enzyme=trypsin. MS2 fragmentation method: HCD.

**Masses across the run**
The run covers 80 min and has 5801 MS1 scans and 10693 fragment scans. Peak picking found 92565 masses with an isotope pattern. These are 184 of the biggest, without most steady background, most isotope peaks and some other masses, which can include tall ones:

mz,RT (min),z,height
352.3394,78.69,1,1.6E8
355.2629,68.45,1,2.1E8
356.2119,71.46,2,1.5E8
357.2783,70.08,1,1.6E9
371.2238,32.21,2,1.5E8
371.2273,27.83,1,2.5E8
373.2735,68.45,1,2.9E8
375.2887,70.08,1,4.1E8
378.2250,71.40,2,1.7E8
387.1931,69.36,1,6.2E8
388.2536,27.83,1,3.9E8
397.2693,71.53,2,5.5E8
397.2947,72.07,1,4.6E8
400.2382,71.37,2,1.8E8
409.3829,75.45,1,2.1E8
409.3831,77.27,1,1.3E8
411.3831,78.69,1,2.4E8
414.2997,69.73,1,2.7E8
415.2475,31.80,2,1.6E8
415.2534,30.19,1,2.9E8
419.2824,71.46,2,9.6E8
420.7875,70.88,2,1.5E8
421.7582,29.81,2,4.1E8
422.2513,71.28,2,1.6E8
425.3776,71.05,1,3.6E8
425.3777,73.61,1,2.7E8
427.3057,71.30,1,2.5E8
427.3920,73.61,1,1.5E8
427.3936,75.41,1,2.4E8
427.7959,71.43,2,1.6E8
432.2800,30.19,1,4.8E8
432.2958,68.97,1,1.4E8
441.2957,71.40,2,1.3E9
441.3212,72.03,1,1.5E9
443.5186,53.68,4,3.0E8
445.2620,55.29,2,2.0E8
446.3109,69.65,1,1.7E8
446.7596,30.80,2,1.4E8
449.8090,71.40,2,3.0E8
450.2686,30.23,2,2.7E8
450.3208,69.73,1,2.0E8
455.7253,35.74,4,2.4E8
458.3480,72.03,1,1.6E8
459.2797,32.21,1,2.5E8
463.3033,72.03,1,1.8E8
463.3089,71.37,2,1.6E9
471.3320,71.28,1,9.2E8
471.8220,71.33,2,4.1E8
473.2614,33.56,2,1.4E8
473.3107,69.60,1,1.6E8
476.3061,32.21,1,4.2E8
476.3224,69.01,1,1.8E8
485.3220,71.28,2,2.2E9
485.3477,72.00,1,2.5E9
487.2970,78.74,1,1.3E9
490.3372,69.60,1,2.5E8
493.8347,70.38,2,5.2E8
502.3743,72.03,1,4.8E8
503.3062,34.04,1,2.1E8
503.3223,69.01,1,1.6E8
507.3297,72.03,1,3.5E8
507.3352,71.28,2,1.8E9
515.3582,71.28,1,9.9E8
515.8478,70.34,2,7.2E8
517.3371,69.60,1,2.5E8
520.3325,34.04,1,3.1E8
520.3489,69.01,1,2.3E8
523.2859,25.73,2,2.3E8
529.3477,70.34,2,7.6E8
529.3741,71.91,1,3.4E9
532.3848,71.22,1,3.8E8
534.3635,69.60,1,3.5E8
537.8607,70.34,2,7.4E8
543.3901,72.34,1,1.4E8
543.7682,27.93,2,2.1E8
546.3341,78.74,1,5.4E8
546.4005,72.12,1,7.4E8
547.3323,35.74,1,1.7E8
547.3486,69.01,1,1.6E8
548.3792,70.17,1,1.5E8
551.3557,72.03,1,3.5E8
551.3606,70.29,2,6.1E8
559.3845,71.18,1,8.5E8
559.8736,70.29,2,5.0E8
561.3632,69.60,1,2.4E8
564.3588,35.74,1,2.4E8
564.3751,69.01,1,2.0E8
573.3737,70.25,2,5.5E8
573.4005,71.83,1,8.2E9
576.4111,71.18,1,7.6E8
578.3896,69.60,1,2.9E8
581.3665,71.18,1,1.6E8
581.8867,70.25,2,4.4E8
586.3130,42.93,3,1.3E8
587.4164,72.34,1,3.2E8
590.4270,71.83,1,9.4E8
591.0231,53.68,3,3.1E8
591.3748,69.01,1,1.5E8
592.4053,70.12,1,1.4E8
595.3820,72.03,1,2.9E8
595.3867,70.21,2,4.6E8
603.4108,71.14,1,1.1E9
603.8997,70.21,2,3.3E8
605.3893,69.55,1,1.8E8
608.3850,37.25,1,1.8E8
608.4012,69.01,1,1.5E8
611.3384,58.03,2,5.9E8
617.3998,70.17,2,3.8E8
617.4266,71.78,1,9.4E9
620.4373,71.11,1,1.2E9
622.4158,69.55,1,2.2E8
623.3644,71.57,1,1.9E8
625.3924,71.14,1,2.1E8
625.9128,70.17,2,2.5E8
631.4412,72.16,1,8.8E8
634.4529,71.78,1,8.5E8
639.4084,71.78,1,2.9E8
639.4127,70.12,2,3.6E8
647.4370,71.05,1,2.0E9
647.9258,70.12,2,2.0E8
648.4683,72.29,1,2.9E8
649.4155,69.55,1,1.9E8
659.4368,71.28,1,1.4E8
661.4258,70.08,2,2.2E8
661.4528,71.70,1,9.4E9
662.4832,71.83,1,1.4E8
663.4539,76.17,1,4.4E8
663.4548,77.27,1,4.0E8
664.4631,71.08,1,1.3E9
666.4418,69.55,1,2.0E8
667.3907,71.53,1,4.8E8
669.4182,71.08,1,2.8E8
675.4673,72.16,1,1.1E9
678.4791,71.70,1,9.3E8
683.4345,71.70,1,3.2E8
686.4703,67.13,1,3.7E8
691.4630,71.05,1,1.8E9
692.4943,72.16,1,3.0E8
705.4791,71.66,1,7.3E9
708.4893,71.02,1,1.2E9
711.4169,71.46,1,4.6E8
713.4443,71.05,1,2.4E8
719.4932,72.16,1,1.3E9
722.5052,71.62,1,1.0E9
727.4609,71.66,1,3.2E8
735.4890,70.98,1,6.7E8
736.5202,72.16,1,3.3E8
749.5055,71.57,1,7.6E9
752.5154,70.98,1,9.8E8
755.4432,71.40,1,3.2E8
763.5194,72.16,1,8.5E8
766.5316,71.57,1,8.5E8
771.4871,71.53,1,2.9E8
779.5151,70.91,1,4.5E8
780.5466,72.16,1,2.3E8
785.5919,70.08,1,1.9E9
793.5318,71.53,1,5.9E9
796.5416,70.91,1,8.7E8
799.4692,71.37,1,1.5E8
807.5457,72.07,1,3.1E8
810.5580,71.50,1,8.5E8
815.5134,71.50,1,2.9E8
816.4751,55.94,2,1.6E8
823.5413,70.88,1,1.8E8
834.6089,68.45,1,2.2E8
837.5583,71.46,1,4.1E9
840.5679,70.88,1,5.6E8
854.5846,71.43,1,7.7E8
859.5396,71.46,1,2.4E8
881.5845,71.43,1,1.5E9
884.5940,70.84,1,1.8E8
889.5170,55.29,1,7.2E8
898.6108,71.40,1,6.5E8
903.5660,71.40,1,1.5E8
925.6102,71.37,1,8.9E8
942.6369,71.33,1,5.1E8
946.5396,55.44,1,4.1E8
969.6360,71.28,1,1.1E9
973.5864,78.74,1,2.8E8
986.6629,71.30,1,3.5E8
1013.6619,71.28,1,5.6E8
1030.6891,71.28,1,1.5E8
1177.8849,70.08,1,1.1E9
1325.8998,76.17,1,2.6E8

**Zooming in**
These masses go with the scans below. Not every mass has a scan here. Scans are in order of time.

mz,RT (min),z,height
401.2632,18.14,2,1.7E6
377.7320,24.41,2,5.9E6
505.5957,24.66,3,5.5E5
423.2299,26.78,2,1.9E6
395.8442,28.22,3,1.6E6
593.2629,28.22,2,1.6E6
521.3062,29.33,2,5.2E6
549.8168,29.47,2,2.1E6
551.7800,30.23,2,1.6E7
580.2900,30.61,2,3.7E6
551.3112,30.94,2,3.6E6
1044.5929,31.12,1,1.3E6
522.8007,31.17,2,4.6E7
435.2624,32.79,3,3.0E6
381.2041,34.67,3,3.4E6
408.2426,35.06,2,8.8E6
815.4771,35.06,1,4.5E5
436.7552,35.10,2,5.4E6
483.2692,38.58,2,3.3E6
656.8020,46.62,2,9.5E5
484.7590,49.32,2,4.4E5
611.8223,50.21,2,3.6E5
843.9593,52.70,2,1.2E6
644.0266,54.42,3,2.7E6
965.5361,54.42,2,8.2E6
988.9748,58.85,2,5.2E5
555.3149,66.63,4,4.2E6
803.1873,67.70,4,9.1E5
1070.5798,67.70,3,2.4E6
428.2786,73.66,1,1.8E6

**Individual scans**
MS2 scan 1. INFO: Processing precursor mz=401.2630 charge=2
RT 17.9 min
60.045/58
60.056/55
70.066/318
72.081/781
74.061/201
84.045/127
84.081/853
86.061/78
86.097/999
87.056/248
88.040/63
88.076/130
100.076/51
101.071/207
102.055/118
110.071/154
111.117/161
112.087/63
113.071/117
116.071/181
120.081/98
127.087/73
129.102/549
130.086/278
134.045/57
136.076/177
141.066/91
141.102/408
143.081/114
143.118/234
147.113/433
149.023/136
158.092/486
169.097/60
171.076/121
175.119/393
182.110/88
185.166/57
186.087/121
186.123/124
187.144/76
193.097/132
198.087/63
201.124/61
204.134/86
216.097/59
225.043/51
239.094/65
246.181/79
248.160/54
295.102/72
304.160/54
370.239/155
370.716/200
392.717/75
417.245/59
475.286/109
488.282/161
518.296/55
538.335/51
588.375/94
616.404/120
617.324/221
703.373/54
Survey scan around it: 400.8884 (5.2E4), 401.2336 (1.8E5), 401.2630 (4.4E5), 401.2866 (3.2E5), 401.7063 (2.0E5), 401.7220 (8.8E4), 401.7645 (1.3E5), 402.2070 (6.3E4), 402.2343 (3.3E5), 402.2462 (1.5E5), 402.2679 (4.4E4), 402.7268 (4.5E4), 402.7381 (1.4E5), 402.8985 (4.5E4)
Peak assignments: -
Sequences that fit: no confident match

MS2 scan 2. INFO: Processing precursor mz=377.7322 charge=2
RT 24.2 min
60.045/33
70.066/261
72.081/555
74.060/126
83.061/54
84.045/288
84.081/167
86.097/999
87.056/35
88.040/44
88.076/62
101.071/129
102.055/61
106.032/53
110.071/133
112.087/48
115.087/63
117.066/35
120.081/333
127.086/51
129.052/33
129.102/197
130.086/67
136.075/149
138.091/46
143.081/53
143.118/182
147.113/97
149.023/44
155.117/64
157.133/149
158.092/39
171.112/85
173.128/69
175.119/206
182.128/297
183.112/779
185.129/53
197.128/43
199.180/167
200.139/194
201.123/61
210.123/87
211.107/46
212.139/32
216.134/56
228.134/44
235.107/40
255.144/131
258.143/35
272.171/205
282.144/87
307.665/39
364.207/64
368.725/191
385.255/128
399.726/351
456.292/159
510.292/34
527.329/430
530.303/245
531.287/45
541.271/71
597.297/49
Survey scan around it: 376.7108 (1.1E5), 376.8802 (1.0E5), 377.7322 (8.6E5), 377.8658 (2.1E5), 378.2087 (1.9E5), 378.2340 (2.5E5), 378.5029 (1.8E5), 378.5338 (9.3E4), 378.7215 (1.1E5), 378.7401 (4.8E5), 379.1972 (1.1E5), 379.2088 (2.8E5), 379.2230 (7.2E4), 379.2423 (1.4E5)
Peak assignments: Imm-P 70.066; Imm-V 72.081; Imm-Q-NH3 84.045; Imm-L/I 86.097; a1+ 101.071; Imm-R-NH3 112.087; int(AA-CO) 115.087; int(AA) 143.081; int(VA-CO) 143.118; int(AL-CO) 157.133; y1-NH3+ 158.092; int(VA) 171.112; y1+ 175.119; int(AL) 185.129; a2+ 200.139; b2-H2O+ 210.123; b2-NH3+ 211.107; b2+ 228.134; y2-NH3+ 255.144; y2+ 272.171; b3-NH3+ 282.144; precursor-H2O++ 368.725; y3+ 385.255; y4+ 456.292; y5+ 527.329
Sequences that fit:
* QVAALPR [0.99]

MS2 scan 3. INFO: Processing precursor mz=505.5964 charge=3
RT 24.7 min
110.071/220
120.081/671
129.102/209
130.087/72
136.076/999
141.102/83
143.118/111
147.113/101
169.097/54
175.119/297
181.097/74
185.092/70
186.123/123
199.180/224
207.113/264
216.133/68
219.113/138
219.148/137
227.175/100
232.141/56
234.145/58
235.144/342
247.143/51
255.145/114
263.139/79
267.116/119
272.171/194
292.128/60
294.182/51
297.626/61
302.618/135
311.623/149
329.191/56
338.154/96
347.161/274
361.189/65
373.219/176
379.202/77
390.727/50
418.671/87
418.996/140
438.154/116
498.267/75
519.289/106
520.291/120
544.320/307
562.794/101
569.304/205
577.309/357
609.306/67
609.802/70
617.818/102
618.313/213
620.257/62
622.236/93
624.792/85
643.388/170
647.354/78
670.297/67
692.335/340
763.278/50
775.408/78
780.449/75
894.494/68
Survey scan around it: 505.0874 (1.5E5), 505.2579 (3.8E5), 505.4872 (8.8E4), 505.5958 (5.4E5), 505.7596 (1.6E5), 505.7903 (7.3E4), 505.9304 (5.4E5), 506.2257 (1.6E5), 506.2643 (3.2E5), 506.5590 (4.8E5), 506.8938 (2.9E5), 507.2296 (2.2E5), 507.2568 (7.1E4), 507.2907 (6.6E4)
Peak assignments: Imm-H 110.071; Imm-Y 136.076; y1+ 175.119; a2+ 235.144; b2+ 263.139; y7++ 390.727; y5+ 544.320; y10++ 562.794; y11-H2O++ 617.818; y11-NH3++ 618.313; y6+ 643.388; y7+ 780.449; y8+ 894.494
Sequences that fit:
* VYQTENHVGQAIR [0.99]

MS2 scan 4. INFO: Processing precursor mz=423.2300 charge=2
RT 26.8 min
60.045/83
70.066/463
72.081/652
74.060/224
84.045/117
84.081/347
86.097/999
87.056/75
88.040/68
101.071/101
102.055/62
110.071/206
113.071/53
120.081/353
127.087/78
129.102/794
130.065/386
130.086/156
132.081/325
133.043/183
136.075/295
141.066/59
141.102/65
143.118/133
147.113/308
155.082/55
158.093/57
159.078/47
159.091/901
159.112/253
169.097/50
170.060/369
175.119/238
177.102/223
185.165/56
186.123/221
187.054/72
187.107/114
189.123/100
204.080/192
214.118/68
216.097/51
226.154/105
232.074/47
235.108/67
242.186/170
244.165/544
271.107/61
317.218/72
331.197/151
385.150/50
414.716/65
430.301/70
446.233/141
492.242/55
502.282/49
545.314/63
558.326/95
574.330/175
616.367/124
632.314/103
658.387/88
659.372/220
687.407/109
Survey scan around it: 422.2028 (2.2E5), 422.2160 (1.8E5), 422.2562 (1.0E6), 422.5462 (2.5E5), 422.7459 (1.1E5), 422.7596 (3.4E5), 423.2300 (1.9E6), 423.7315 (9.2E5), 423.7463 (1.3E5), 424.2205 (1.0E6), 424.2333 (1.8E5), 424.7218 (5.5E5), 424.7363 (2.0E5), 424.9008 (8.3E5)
Peak assignments: Imm-S 60.045; Imm-P 70.066; Imm-T 74.060; Imm-K-NH3 84.081; Imm-L/I 86.097; Imm-N 87.056; y1-H2O+ 129.102; y1-NH3+ 130.086; y1+ 147.113; Imm-W 159.091; y2-H2O+ 226.154; y2+ 244.165; y3+ 331.197; b3-NH3+ 385.150; precursor-NH3++ 414.716; y5+ 558.326; y6+ 659.372
Sequences that fit:
* WTNLSPK [0.99]

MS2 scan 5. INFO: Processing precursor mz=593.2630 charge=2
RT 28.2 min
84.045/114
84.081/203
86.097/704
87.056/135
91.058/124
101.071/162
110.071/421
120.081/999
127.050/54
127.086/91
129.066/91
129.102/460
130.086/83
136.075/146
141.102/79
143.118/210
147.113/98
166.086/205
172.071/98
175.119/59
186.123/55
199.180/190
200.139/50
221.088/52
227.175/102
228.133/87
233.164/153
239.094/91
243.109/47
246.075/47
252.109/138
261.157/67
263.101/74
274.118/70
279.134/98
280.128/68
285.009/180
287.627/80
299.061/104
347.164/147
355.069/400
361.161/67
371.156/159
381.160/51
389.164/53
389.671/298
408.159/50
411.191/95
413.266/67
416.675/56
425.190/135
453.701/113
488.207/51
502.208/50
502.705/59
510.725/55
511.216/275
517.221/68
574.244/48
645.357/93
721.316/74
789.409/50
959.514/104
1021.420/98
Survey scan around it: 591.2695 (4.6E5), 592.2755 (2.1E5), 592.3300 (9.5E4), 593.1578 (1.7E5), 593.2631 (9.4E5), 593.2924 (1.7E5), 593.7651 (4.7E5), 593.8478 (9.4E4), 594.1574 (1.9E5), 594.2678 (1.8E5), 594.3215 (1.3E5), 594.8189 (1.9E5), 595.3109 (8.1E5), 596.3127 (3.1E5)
Peak assignments: Imm-Q-NH3 84.045; Imm-N 87.056; Imm-Q 101.071; Imm-H 110.071; Imm-F 120.081; y1+ 166.086; int(AGN) 243.109; b2+ 252.109; y2-NH3+ 263.101; y2+ 280.128; b5++ 287.627; b6++ 361.161; b3-H2O+ 371.156; b7-NH3++ 381.160; b3+ 389.164; b7++ 389.671; b8-NH3++ 416.675; b8++ 425.190; b9++ 453.701; b10-NH3++ 502.208; b10-NH3++ 13C 502.705; b10++ 510.725; b4+ 517.221; b5+ 574.244; b6+ 721.316
Sequences that fit:
* HNHQGFGAGNF [0.99]

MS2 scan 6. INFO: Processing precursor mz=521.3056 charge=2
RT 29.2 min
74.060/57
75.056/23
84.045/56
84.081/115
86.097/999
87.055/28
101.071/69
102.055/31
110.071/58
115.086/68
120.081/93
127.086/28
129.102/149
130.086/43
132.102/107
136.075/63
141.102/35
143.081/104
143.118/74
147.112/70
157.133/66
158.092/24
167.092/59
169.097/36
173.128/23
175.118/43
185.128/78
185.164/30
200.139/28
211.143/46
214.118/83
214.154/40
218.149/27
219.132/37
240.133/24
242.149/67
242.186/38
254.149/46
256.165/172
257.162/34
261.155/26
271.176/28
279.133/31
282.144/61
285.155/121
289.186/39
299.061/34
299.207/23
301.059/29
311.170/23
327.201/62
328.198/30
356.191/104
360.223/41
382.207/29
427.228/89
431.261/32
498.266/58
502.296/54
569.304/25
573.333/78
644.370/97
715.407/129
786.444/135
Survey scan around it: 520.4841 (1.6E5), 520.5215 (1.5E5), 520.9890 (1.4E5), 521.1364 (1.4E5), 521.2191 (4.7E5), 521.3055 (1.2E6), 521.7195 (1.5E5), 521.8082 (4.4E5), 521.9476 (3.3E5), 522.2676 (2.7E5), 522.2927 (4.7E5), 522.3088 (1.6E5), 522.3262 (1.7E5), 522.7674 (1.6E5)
Peak assignments: Imm-K-NH3 84.081; Imm-L/I 86.097; a2+ 115.086; y1-H2O+ 129.102; y1-NH3+ 130.086; b2+ 143.081; y1+ 147.112; int(AI-CO) 157.133; int(AI) 185.128; y2-H2O+ 200.139; int(AAA) 214.118; y2+ 218.149; b3+ 256.165; y3-H2O+ 271.176; int(AAAA) 285.155; y3+ 289.186; a4+ 299.207; b4+ 327.201; y4+ 360.223; y5+ 431.261; y6+ 502.296; y7+ 573.333; y8+ 644.370; y9+ 715.407; y10+ 786.444
Sequences that fit:
* AAIAAAAAAAAAK [0.99]

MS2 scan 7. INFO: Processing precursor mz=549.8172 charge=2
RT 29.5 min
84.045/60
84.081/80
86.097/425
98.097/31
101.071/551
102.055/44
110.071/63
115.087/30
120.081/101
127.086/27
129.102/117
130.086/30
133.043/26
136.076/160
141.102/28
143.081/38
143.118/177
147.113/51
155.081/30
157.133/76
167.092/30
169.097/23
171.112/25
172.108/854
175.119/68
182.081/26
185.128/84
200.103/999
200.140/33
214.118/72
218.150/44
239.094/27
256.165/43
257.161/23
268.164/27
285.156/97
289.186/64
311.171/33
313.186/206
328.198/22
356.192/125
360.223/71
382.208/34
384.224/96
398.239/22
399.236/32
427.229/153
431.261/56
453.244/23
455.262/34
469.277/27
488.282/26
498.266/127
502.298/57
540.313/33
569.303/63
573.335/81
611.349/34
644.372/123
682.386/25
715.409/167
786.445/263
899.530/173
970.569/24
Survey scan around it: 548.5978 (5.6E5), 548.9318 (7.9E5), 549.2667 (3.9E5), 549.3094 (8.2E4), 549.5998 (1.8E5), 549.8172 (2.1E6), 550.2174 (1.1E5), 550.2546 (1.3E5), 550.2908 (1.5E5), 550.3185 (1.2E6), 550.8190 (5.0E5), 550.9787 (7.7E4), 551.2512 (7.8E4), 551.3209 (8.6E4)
Against scan 6, this peptide measures about 57.02 Da heavier. Recurring here: scan 6's y3+, y4+, y5+, y6+, y7+, y8+, y9+ and y10+. Moved by the same mass: that scan's b2+ to 200.103, b3+ to 313.186, b4+ to 384.224.
Peak assignments: Imm-K-NH3 84.081; Imm-L/I 86.097; a1+ 101.071; int(AA-CO) 115.087; y1-H2O+ 129.102; y1-NH3+ 130.086; int(AA) 143.081; y1+ 147.113; int(AI-CO) 157.133; a2+ 172.108; int(AI) 185.128; b2+ 200.103; y2-H2O+ 200.140; int(AAA) 214.118; y2+ 218.150; int(AIA) 256.165; int(AAAA) 285.156; y3+ 289.186; b3+ 313.186; y4+ 360.223; b4+ 384.224; y5+ 431.261; b5+ 455.262; y6+ 502.298; y7+ 573.335; y8+ 644.372; y9+ 715.409; y10+ 786.445; y11+ 899.530; y12+ 970.569
Sequences that fit:
* [Carbamidomethyl]-AAIAAAAAAAAAK [0.85]

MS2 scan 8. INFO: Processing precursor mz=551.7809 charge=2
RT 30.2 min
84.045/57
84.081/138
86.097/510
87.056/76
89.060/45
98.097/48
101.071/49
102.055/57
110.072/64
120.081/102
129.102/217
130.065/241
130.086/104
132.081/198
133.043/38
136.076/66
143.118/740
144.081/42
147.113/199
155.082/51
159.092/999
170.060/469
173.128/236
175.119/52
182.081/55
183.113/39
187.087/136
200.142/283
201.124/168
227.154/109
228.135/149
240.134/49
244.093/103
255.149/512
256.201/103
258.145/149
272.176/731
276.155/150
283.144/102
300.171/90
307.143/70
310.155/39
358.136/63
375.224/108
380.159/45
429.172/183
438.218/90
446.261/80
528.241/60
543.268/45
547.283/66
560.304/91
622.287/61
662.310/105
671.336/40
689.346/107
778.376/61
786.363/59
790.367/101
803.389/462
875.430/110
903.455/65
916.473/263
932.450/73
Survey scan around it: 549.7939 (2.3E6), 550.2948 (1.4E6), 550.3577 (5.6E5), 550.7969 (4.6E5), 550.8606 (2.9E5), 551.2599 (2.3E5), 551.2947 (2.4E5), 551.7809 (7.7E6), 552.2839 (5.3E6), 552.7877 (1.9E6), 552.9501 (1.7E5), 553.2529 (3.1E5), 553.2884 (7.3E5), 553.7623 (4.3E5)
Peak assignments: Imm-E-H2O 84.045; Imm-K-NH3 84.081; Imm-L/I 86.097; Imm-N 87.056; Imm-E 102.055; y1-H2O+ 129.102; y1-NH3+ 130.086; y1+ 147.113; Imm-W 159.092; int(LN) 228.135; int(NE) 244.093; y2-H2O+ 258.145; a2+ 272.176; y2+ 276.155; b2+ 300.171; int(NEN) 358.136; y3+ 375.224; int(NENA) 429.172; y4+ 446.261; precursor-NH3++ 543.268; y5+ 560.304; y6-H2O+ 671.336; y6+ 689.346; y7-NH3+ 786.363; y7+ 803.389; y8+ 916.473
Sequences that fit:
* WLNENAVEK [0.99]

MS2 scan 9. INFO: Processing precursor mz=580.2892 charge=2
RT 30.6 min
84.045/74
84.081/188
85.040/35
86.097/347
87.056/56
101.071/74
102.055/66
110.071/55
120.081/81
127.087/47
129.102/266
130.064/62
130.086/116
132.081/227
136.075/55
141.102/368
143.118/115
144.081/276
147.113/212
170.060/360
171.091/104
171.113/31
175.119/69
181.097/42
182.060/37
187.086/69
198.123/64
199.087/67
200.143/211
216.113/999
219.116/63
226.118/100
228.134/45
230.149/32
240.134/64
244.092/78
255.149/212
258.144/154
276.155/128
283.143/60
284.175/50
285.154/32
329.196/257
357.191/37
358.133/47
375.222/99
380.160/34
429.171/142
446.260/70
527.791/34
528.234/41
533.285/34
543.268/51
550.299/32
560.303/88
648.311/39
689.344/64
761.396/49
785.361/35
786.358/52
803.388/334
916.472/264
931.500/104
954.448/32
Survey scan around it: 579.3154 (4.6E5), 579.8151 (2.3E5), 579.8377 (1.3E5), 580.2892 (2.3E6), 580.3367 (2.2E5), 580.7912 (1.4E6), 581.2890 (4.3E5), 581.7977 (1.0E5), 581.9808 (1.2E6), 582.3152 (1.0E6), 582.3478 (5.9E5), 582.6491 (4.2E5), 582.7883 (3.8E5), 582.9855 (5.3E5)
Relative to scan 8, the neutral mass is about 57.02 Da heavier. Recurring here: scan 8's y1+, y2+, y3+, y4+, y5+, y6+, y7+ and y8+. Moved by the same mass: that scan's b2+ to 357.191.
Peak assignments: Imm-E-H2O 84.045; Imm-K-NH3 84.081; Imm-L/I 86.097; Imm-N 87.056; Imm-E 102.055; y1-H2O+ 129.102; y1-NH3+ 130.086; int(AV-CO) 143.118; y1+ 147.113; int(AV) 171.113; a1+ 216.113; int(LN) 228.134; int(NE) 244.092; y2-H2O+ 258.144; y2+ 276.155; int(NAV) 285.154; a2+ 329.196; b2+ 357.191; int(NEN) 358.133; y3+ 375.222; int(NENA) 429.171; y4+ 446.260; y5+ 560.303; y6+ 689.344; b6+ 785.361; y7-NH3+ 786.358; y7+ 803.388; y8+ 916.472
Sequences that fit:
* [Carbamidomethyl]-WLNENAVEK [0.85]

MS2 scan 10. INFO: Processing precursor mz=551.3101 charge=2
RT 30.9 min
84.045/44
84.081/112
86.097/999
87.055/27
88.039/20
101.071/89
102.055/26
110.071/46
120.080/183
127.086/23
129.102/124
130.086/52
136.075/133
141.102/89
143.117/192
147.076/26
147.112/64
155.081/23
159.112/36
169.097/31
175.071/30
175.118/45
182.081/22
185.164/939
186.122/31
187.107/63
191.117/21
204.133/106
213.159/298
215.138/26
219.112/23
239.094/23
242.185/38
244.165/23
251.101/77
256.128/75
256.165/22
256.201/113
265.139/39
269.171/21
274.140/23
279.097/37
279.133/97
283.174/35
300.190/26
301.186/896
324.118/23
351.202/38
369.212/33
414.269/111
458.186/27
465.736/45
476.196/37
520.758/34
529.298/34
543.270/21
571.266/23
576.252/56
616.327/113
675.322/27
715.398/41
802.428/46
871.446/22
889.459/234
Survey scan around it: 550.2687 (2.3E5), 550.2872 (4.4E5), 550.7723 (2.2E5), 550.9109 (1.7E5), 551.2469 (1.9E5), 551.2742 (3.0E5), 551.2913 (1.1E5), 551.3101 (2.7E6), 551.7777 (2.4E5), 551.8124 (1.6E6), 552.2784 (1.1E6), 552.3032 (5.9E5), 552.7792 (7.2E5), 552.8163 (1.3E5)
Peak assignments: Imm-L/I 86.097; Imm-D 88.039; int(SS-CO) 147.076; int(SS) 175.071; a2+ 185.164; y1-H2O+ 186.122; y1-NH3+ 187.107; y1+ 204.133; b2+ 213.159; int(VSS-H2O) 256.128; int(VSS) 274.140; y2-H2O+ 283.174; b3+ 300.190; y2+ 301.186; b4-H2O+ 369.212; y3+ 414.269; y4+ 529.298; y5+ 616.327; y6+ 715.398; y7+ 802.428; y8-H2O+ 871.446; y8+ 889.459
Sequences that fit:
* LVSSVSDLPK[Carbamidomethyl] [0.50]

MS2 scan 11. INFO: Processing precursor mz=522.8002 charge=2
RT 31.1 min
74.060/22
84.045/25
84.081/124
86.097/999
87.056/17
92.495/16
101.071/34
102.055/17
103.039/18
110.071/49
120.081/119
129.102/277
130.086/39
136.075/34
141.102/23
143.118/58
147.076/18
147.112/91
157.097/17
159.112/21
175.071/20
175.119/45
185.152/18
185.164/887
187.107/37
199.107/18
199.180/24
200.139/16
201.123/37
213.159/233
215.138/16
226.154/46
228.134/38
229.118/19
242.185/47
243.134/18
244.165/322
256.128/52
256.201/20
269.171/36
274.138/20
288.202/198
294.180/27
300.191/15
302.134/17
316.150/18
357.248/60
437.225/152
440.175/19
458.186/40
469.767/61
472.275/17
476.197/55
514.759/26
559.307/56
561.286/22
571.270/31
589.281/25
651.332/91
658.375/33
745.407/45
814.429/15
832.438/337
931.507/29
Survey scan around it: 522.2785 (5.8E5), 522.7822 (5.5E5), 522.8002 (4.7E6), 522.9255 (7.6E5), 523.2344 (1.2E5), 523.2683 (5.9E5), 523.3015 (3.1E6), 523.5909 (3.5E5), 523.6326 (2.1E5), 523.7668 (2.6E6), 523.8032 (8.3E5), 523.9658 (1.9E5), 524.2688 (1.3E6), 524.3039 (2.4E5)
Peak assignments: Imm-K-NH3 84.081; Imm-L/I 86.097; y1-H2O+ 129.102; y1-NH3+ 130.086; int(SS-CO) 147.076; y1+ 147.112; int(VS-CO) 159.112; int(SS) 175.071; a2+ 185.164; int(VS) 187.107; int(DL-CO) 201.123; b2+ 213.159; y2-H2O+ 226.154; int(DL) 229.118; y2+ 244.165; int(VSS-H2O) 256.128; int(VSS) 274.138; b3+ 300.191; int(VSD) 302.134; int(SDL) 316.150; y3+ 357.248; y4+ 472.275; y5+ 559.307; y6+ 658.375; y7+ 745.407; y8-H2O+ 814.429; y8+ 832.438; y9+ 931.507
Sequences that fit:
* LVSSVSDLPK [0.99]

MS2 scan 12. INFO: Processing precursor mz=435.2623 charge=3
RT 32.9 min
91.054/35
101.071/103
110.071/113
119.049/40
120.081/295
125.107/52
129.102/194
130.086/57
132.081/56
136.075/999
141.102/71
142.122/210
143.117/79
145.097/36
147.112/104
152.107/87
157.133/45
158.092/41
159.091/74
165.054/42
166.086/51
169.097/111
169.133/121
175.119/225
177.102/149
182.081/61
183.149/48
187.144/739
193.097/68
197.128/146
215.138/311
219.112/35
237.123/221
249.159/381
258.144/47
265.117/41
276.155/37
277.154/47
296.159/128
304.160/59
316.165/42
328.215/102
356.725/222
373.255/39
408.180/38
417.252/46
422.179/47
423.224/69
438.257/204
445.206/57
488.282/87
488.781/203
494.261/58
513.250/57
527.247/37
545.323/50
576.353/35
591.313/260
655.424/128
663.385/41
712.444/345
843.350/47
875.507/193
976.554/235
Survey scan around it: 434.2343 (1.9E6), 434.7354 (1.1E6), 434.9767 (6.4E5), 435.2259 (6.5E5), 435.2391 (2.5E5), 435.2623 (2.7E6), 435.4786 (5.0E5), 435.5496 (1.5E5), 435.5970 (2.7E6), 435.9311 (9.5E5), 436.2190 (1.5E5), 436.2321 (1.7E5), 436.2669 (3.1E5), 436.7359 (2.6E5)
Peak assignments: Imm-Y 136.075; y1-NH3+ 158.092; y1+ 175.119; a2+ 187.144; b2-H2O+ 197.128; b2+ 215.138; int(TY-CO) 237.123; int(TY) 265.117; y5++ 328.215; y6++ 356.725; y3+ 373.255; y7++ 438.257; y8++ 488.781; y9++ 545.323; y5+ 655.424; y6+ 712.444; y7+ 875.507; y8+ 976.554
Sequences that fit:
* LTITYGPK[Carbamidomethyl]VVR [0.75]

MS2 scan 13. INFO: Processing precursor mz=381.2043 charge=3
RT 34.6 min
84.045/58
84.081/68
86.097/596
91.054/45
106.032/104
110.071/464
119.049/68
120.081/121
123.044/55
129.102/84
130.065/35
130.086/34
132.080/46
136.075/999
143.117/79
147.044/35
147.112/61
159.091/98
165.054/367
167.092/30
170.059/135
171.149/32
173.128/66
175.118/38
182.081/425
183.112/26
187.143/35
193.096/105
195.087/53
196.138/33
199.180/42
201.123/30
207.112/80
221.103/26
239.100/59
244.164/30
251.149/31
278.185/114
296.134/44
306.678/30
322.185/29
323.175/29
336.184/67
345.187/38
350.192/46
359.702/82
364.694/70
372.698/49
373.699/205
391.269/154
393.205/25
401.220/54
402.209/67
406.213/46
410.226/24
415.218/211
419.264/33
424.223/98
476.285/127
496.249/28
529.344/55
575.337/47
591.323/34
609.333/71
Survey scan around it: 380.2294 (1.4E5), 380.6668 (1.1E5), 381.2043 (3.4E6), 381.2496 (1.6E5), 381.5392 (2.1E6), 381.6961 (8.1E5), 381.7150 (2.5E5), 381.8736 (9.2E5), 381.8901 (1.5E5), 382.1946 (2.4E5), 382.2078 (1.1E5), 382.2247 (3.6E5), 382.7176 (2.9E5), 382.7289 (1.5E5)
Peak assignments: Imm-L/I 86.097; Imm-H 110.071; Imm-Y 136.075; int(GH-CO) 167.092; int(SL-CO) 173.128; y1+ 182.081; int(SL-H2O) 183.112; int(GH) 195.087; int(SL) 201.123; int(LH) 251.149; b3+ 296.134; b7-H2O++ 364.694; b7++ 373.699; b8-H2O++ 415.218; b8++ 424.223; b5+ 496.249; b6-H2O+ 591.323; b6+ 609.333
Sequences that fit:
* TGHSLLHTLY [0.98]

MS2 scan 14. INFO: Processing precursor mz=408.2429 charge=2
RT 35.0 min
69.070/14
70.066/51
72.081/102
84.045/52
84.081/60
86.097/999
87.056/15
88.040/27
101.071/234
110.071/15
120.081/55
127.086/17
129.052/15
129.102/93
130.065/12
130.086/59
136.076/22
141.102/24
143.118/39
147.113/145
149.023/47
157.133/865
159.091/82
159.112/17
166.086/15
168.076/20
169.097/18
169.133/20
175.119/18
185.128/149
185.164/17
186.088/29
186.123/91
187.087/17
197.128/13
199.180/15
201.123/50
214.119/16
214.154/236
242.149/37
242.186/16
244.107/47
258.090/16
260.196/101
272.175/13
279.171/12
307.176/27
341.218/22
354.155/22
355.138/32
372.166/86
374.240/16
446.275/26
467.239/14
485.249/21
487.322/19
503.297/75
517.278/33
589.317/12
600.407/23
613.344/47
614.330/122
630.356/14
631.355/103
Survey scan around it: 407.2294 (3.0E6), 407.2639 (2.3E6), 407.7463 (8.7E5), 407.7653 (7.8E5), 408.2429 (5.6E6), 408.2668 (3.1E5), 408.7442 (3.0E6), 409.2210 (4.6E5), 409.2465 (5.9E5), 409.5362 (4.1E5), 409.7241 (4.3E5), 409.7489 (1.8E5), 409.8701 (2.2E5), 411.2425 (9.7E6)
Peak assignments: Imm-Q-NH3 84.045; Imm-K-NH3 84.081; Imm-L/I 86.097; Imm-Q 101.071; y1-H2O+ 129.102; y1-NH3+ 130.086; y1+ 147.113; a2+ 157.133; Imm-W 159.091; b2+ 185.128; int(QG) 186.088; int(IQ-CO) 214.154; int(IQ) 242.149; y2-H2O+ 242.186; int(GW) 244.107; y2+ 260.196; int(QGW) 372.166; y3+ 446.275; int(IQGW) 485.249; y4+ 503.297; y5-NH3+ 614.330; y5+ 631.355
Sequences that fit:
* AIQGWLK [0.98]

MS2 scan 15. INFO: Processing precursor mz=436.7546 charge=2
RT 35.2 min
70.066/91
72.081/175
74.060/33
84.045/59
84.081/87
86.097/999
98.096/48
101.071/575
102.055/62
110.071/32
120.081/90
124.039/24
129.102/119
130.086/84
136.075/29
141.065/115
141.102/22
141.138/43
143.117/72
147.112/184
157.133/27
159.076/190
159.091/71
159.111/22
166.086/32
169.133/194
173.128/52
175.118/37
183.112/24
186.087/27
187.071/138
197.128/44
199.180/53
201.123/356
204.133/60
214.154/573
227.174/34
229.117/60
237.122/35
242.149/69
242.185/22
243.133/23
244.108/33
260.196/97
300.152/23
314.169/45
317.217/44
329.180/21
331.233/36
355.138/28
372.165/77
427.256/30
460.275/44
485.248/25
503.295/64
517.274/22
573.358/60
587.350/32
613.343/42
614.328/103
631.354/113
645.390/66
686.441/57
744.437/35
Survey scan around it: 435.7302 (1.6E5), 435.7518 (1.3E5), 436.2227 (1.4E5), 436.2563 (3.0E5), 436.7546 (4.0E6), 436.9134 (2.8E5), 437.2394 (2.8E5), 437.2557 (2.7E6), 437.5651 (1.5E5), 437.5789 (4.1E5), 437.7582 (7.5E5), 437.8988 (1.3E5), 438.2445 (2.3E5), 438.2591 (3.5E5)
Relative to scan 14, the neutral mass is about 57.02 Da heavier. Recurring here: scan 14's y1+, y2+, y4+ and y5+. Shifted by that mass: scan 14's b2+ to 242.149.
Peak assignments: Imm-Q-NH3 84.045; Imm-K-NH3 84.081; Imm-L/I 86.097; a1+ 101.071; y1-H2O+ 129.102; y1-NH3+ 130.086; y1+ 147.112; Imm-W 159.091; int(QG) 186.087; a2+ 214.154; b2+ 242.149; y2-H2O+ 242.185; int(GW) 244.108; y2+ 260.196; int(QGW) 372.165; int(IQGW) 485.248; y4+ 503.295; y5-NH3+ 614.328; y5+ 631.354; y6+ 744.437
Sequences that fit:
* [Carbamidomethyl]-AIQGWLK [0.90]

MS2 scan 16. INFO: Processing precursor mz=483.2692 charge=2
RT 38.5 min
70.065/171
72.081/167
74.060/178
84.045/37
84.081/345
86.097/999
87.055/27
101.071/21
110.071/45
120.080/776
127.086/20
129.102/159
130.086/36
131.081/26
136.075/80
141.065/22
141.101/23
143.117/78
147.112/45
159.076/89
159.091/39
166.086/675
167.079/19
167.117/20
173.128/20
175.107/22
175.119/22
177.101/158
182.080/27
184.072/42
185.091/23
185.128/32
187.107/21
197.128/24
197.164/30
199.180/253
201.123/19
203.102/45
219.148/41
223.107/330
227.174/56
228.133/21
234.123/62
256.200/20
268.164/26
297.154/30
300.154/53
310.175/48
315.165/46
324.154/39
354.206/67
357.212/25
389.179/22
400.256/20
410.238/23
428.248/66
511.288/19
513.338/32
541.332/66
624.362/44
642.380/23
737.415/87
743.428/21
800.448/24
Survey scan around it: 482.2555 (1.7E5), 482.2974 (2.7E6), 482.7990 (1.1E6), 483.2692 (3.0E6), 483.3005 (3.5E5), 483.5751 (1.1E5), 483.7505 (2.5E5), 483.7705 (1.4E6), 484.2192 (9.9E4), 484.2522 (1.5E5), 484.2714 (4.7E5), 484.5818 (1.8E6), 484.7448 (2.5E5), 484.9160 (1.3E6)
Peak assignments: Imm-T 74.060; Imm-K-NH3 84.081; Imm-L/I 86.097; Imm-F 120.080; int(TG-CO) 131.081; int(TG-H2O) 141.065; int(TG) 159.076; y1+ 166.086; int(TT-CO) 175.107; int(TT-H2O) 185.091; int(AL) 185.128; int(TT) 203.102; y2+ 223.107; int(LDA) 300.154; y3+ 324.154; b3+ 357.212; a4+ 400.256; b4-H2O+ 410.238; b4+ 428.248; a5+ 513.338; b5+ 541.332; b6+ 642.380; b7+ 743.428; b8+ 800.448
Sequences that fit:
* KLDALTTGF [0.99]

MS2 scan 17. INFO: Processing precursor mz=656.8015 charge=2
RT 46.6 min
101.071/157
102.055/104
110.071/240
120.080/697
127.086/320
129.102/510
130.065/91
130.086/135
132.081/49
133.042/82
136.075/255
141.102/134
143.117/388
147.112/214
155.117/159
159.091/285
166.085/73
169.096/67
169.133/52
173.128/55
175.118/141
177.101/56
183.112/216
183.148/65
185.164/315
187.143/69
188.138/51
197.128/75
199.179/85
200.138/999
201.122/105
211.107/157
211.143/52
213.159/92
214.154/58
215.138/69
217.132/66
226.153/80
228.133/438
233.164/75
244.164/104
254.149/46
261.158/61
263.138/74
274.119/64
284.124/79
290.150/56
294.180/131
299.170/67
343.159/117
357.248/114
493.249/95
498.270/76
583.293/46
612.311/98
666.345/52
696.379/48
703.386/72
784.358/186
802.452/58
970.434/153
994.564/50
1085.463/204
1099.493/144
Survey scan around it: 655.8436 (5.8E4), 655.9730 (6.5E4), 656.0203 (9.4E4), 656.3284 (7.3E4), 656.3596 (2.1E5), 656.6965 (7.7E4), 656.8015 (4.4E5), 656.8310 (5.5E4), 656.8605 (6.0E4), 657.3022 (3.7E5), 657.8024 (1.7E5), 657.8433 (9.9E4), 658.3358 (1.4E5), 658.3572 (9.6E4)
Peak assignments: Imm-F 120.080; y1-H2O+ 129.102; y1-NH3+ 130.086; y1+ 147.112; Imm-W 159.091; a2+ 200.138; b2-NH3+ 211.107; b2+ 228.133; y2+ 294.180; b3+ 343.159; y4+ 498.270; y5+ 612.311; y7+ 784.358; y8+ 970.434; y9+ 1085.463
Sequences that fit:
* NLDWGDNGFFK [0.99]

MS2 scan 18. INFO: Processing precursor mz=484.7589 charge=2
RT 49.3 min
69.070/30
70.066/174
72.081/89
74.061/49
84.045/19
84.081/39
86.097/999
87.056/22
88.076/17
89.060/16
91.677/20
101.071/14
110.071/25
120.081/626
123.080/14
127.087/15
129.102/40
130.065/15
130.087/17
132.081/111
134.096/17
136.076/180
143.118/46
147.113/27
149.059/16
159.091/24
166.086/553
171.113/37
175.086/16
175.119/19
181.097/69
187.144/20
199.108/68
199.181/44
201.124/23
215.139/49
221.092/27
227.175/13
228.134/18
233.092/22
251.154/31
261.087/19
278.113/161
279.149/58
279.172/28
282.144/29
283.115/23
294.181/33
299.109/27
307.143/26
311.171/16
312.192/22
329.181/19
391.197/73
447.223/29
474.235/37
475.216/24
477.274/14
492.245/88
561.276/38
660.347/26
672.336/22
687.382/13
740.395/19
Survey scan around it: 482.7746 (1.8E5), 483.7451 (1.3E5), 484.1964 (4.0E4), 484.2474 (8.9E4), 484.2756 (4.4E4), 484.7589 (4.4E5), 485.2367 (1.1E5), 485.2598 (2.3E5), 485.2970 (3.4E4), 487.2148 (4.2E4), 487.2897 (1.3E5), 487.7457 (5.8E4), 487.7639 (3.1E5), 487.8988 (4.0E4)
Peak assignments: Imm-P 70.066; Imm-T 74.061; Imm-L/I 86.097; Imm-N 87.056; Imm-F 120.081; Imm-Y 136.076; y1+ 166.086; int(TP-CO) 171.113; int(TP-H2O) 181.097; int(LT-CO) 187.144; int(TP) 199.108; int(LT) 215.139; int(NL) 228.134; b2-NH3+ 261.087; b2+ 278.113; y2+ 279.172; int(LTP-H2O) 294.181; int(NLT-H2O) 311.171; int(LTP) 312.192; int(NLT) 329.181; b3+ 391.197; b4-H2O+ 474.235; b4-NH3+ 475.216; y4+ 477.274; b4+ 492.245; b6-H2O+ 672.336
Sequences that fit:
* YNLTPTIF [0.95]

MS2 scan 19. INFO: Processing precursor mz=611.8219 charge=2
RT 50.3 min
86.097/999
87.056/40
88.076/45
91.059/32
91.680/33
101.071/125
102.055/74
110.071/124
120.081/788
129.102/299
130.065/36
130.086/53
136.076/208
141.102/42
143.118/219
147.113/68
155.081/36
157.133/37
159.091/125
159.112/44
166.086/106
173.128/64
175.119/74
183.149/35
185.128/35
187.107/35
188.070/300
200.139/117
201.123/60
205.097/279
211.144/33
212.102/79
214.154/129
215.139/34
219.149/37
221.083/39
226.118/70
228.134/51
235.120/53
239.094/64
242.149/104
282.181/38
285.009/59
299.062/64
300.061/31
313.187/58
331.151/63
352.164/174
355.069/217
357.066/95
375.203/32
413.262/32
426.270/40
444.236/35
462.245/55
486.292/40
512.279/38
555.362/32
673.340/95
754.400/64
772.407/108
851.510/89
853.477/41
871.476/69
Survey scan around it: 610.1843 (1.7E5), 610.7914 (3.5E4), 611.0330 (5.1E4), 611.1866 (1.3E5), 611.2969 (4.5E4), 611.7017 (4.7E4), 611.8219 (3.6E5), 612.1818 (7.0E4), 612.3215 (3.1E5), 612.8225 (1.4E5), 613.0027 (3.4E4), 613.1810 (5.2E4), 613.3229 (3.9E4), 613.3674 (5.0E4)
Peak assignments: Imm-L/I 86.097; Imm-N 87.056; Imm-H 110.071; Imm-F 120.081; Imm-W 159.091; int(IP-CO) 183.149; int(NI-CO) 200.139; y1+ 205.097; int(IP) 211.144; int(PN) 212.102; int(NI) 228.134; b2+ 235.120; int(NVV) 313.187; b3-H2O+ 331.151; y2+ 352.164; b4-H2O+ 444.236; b4+ 462.245; b6+ 673.340; b7-H2O+ 754.400; b7+ 772.407; b8+ 871.476
Sequences that fit:
* HPNIPNVVFW [0.99]

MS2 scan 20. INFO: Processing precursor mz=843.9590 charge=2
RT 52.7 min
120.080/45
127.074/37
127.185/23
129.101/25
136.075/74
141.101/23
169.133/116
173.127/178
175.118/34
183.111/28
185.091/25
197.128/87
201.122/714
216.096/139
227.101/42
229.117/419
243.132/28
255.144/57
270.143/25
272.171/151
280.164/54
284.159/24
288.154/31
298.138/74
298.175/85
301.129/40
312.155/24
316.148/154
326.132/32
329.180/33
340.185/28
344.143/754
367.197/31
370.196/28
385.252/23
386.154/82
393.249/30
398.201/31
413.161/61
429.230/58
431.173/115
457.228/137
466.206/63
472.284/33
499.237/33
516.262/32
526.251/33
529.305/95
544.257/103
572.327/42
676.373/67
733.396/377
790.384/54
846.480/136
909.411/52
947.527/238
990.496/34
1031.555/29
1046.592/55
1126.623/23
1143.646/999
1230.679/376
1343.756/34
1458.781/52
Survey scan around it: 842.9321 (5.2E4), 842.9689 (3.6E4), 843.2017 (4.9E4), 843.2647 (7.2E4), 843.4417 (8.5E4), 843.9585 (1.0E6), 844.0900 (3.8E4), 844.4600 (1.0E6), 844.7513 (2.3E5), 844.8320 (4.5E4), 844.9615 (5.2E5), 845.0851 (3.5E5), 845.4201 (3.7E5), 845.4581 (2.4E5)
Peak assignments: Imm-F 120.080; int(PV-CO) 169.133; y1+ 175.118; int(SP) 185.091; int(PV) 197.128; a2+ 201.122; b2+ 229.117; y2-NH3+ 255.144; y2+ 272.171; int(LSP-H2O) 280.164; int(SPV) 284.159; int(LSP) 298.175; a3+ 316.148; b3-H2O+ 326.132; b3+ 344.143; y3+ 385.252; a4+ 429.230; b4+ 457.228; y4+ 472.284; a5+ 516.262; b5-H2O+ 526.251; y5+ 529.305; b5+ 544.257; y11++ 572.327; y6+ 676.373; y7+ 733.396; y8+ 846.480; y9+ 947.527; y10+ 1046.592; y11-NH3+ 1126.623; y11+ 1143.646; y12+ 1230.679; y13+ 1343.756; y14+ 1458.781
Sequences that fit:
* DIDLSPVTIGFGSIPR [0.99]

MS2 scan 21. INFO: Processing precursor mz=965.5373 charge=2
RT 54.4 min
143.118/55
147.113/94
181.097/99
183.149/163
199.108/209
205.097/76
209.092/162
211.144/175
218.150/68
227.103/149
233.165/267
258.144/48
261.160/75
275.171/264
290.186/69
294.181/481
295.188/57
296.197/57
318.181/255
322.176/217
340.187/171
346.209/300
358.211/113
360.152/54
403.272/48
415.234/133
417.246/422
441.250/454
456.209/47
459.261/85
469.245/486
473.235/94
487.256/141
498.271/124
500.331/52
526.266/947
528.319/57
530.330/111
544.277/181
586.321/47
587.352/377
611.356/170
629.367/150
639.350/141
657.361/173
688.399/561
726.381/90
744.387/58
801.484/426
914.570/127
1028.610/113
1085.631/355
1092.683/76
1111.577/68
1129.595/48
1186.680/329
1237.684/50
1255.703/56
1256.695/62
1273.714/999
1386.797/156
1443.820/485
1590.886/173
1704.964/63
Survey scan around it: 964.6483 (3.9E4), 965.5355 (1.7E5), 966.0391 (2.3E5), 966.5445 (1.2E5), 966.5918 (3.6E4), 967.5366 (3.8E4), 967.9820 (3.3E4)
Peak assignments: y1+ 147.113; int(PL-CO) 183.149; a2+ 199.108; int(FG) 205.097; b2-H2O+ 209.092; int(PL) 211.144; y2+ 218.150; b2+ 227.103; int(LF-CO) 233.165; y3-NH3+ 258.144; int(LF) 261.160; y3+ 275.171; int(LFG) 318.181; b3-H2O+ 322.176; b3+ 340.187; y4+ 346.209; int(PLF) 358.211; int(STGN) 360.152; int(PLFG) 415.234; y5+ 417.246; a4+ 459.261; b4-H2O+ 469.245; b4+ 487.256; b5-H2O+ 526.266; int(PLFGI) 528.319; y6+ 530.330; b5+ 544.277; y7+ 587.352; a6+ 629.367; b6-H2O+ 639.350; b6+ 657.361; y8+ 688.399; b7-H2O+ 726.381; b7+ 744.387; y9+ 801.484; y10+ 914.570; y11+ 1028.610; y12+ 1085.631; b11-H2O+ 1111.577; b11+ 1129.595; y13+ 1186.680; y14-H2O+ 1255.703; y14-NH3+ 1256.695; y14+ 1273.714; y15+ 1386.797; y16+ 1443.820; y17+ 1590.886
Sequences that fit:
* EPLFGISTGNIITGLAAGAK [0.99]

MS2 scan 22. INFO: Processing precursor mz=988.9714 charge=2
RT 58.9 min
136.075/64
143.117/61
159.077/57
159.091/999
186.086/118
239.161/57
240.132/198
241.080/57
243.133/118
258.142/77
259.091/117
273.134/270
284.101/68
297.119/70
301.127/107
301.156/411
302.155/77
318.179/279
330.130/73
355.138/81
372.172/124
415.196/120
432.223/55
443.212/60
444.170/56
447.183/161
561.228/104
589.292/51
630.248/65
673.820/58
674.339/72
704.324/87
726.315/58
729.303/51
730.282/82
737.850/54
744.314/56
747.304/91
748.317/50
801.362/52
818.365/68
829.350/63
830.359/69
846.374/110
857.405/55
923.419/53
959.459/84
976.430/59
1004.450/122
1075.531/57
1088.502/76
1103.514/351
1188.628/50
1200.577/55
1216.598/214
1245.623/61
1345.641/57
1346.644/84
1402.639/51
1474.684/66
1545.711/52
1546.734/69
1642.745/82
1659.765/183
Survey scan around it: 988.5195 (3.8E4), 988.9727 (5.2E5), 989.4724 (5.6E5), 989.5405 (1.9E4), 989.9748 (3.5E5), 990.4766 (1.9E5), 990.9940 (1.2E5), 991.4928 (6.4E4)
Peak assignments: Imm-W 159.091; int(AN) 186.086; b2-H2O+ 240.132; int(EE-H2O) 241.080; int(IE) 243.133; b2+ 258.142; int(EE) 259.091; int(NW-CO) 273.134; int(NW) 301.127; y2+ 318.179; int(EEA) 330.130; y3-NH3+ 415.196; y3+ 432.223; int(IEEA) 443.212; int(EEAN) 444.170; int(PSFD) 447.183; int(PSFDN) 561.228; b5+ 589.292; b6+ 704.324; b12++ 737.850; y6-NH3+ 744.314; int(PSFDNW) 747.304; b7+ 818.365; y7-NH3+ 857.405; b15++ 923.419; b8+ 1004.450; b9+ 1103.514; b10+ 1216.598; b11+ 1345.641; b11+ 13C 1346.644; b12+ 1474.684; b13+ 1545.711; b14-NH3+ 1642.745; b14+ 1659.765
Sequences that fit:
* KEPSFDNWVIEEANWL [0.99]

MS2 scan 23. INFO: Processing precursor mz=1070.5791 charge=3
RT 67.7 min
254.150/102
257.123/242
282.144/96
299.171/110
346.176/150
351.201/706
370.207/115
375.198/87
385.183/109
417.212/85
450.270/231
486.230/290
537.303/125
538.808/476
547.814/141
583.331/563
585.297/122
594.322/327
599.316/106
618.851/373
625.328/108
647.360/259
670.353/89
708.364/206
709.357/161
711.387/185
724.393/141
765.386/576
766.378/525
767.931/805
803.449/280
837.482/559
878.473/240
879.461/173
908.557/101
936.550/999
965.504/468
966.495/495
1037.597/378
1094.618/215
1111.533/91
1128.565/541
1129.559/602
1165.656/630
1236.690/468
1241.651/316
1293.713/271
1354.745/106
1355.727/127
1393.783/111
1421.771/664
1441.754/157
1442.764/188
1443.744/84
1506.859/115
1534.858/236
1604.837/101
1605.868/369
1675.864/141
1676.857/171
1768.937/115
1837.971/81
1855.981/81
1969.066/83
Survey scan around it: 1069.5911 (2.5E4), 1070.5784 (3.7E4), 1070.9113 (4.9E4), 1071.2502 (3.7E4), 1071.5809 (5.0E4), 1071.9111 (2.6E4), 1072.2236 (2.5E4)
Peak assignments: int(AGQ) 257.123; int(GQI) 299.171; y7-NH3++ 346.176; y3+ 351.201; int(AGQI) 370.207; y4+ 450.270; y5+ 537.303; b10-H2O++ 538.808; b10++ 547.814; b11++ 583.331; y6+ 594.322; b12++ 618.851; b5+ 625.328; b13++ 647.360; y7+ 708.364; b14++ 711.387; b6+ 724.393; y8+ 765.386; b15++ 767.931; b16++ 803.449; b7+ 837.482; y9+ 878.473; a8+ 908.557; b8+ 936.550; y10+ 965.504; b9+ 1037.597; b10+ 1094.618; y11-NH3+ 1111.533; y11+ 1128.565; y11+ 13C 1129.559; b11+ 1165.656; b12+ 1236.690; y12+ 1241.651; b13+ 1293.713; a14+ 1393.783; b14+ 1421.771; y14+ 1441.754; y14+ 13C 1442.764; a15+ 1506.859; b15+ 1534.858; y15+ 1604.837; y16+ 1675.864; y16+ 13C 1676.857; b18-H2O+ 1837.971; b18+ 1855.981; b19+ 1969.066
Sequences that fit:
* [Acetyl]-SEPIRVLVTGAAGQIAYSLLYSIGNGSVFGK [0.99]

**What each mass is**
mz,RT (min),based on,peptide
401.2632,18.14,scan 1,unassigned
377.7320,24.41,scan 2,QVAALPR
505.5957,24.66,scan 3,VYQTENHVGQAIR
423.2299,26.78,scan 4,WTNLSPK
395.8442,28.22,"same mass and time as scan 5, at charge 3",HNHQGFGAGNF
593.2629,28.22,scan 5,HNHQGFGAGNF
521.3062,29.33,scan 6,AAIAAAAAAAAAK
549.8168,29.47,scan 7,[Carbamidomethyl]-AAIAAAAAAAAAK
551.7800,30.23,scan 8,WLNENAVEK
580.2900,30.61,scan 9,[Carbamidomethyl]-WLNENAVEK
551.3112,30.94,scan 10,LVSSVSDLPK[Carbamidomethyl] (uncertain)
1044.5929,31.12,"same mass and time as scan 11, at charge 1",LVSSVSDLPK
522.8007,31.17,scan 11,LVSSVSDLPK
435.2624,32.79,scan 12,LTITYGPK[Carbamidomethyl]VVR (uncertain)
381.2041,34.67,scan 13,TGHSLLHTLY
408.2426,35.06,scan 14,AIQGWLK
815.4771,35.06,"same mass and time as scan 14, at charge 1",AIQGWLK
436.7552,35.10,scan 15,[Carbamidomethyl]-AIQGWLK
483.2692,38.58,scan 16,KLDALTTGF
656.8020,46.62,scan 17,NLDWGDNGFFK
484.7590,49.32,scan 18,YNLTPTIF
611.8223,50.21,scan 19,HPNIPNVVFW
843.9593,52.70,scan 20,DIDLSPVTIGFGSIPR
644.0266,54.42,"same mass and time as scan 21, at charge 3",EPLFGISTGNIITGLAAGAK
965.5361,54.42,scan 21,EPLFGISTGNIITGLAAGAK
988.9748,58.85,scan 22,KEPSFDNWVIEEANWL
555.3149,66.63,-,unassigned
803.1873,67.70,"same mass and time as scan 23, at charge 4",[Acetyl]-SEPIRVLVTGAAGQIAYSLLYSIGNGSVFGK
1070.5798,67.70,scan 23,[Acetyl]-SEPIRVLVTGAAGQIAYSLLYSIGNGSVFGK
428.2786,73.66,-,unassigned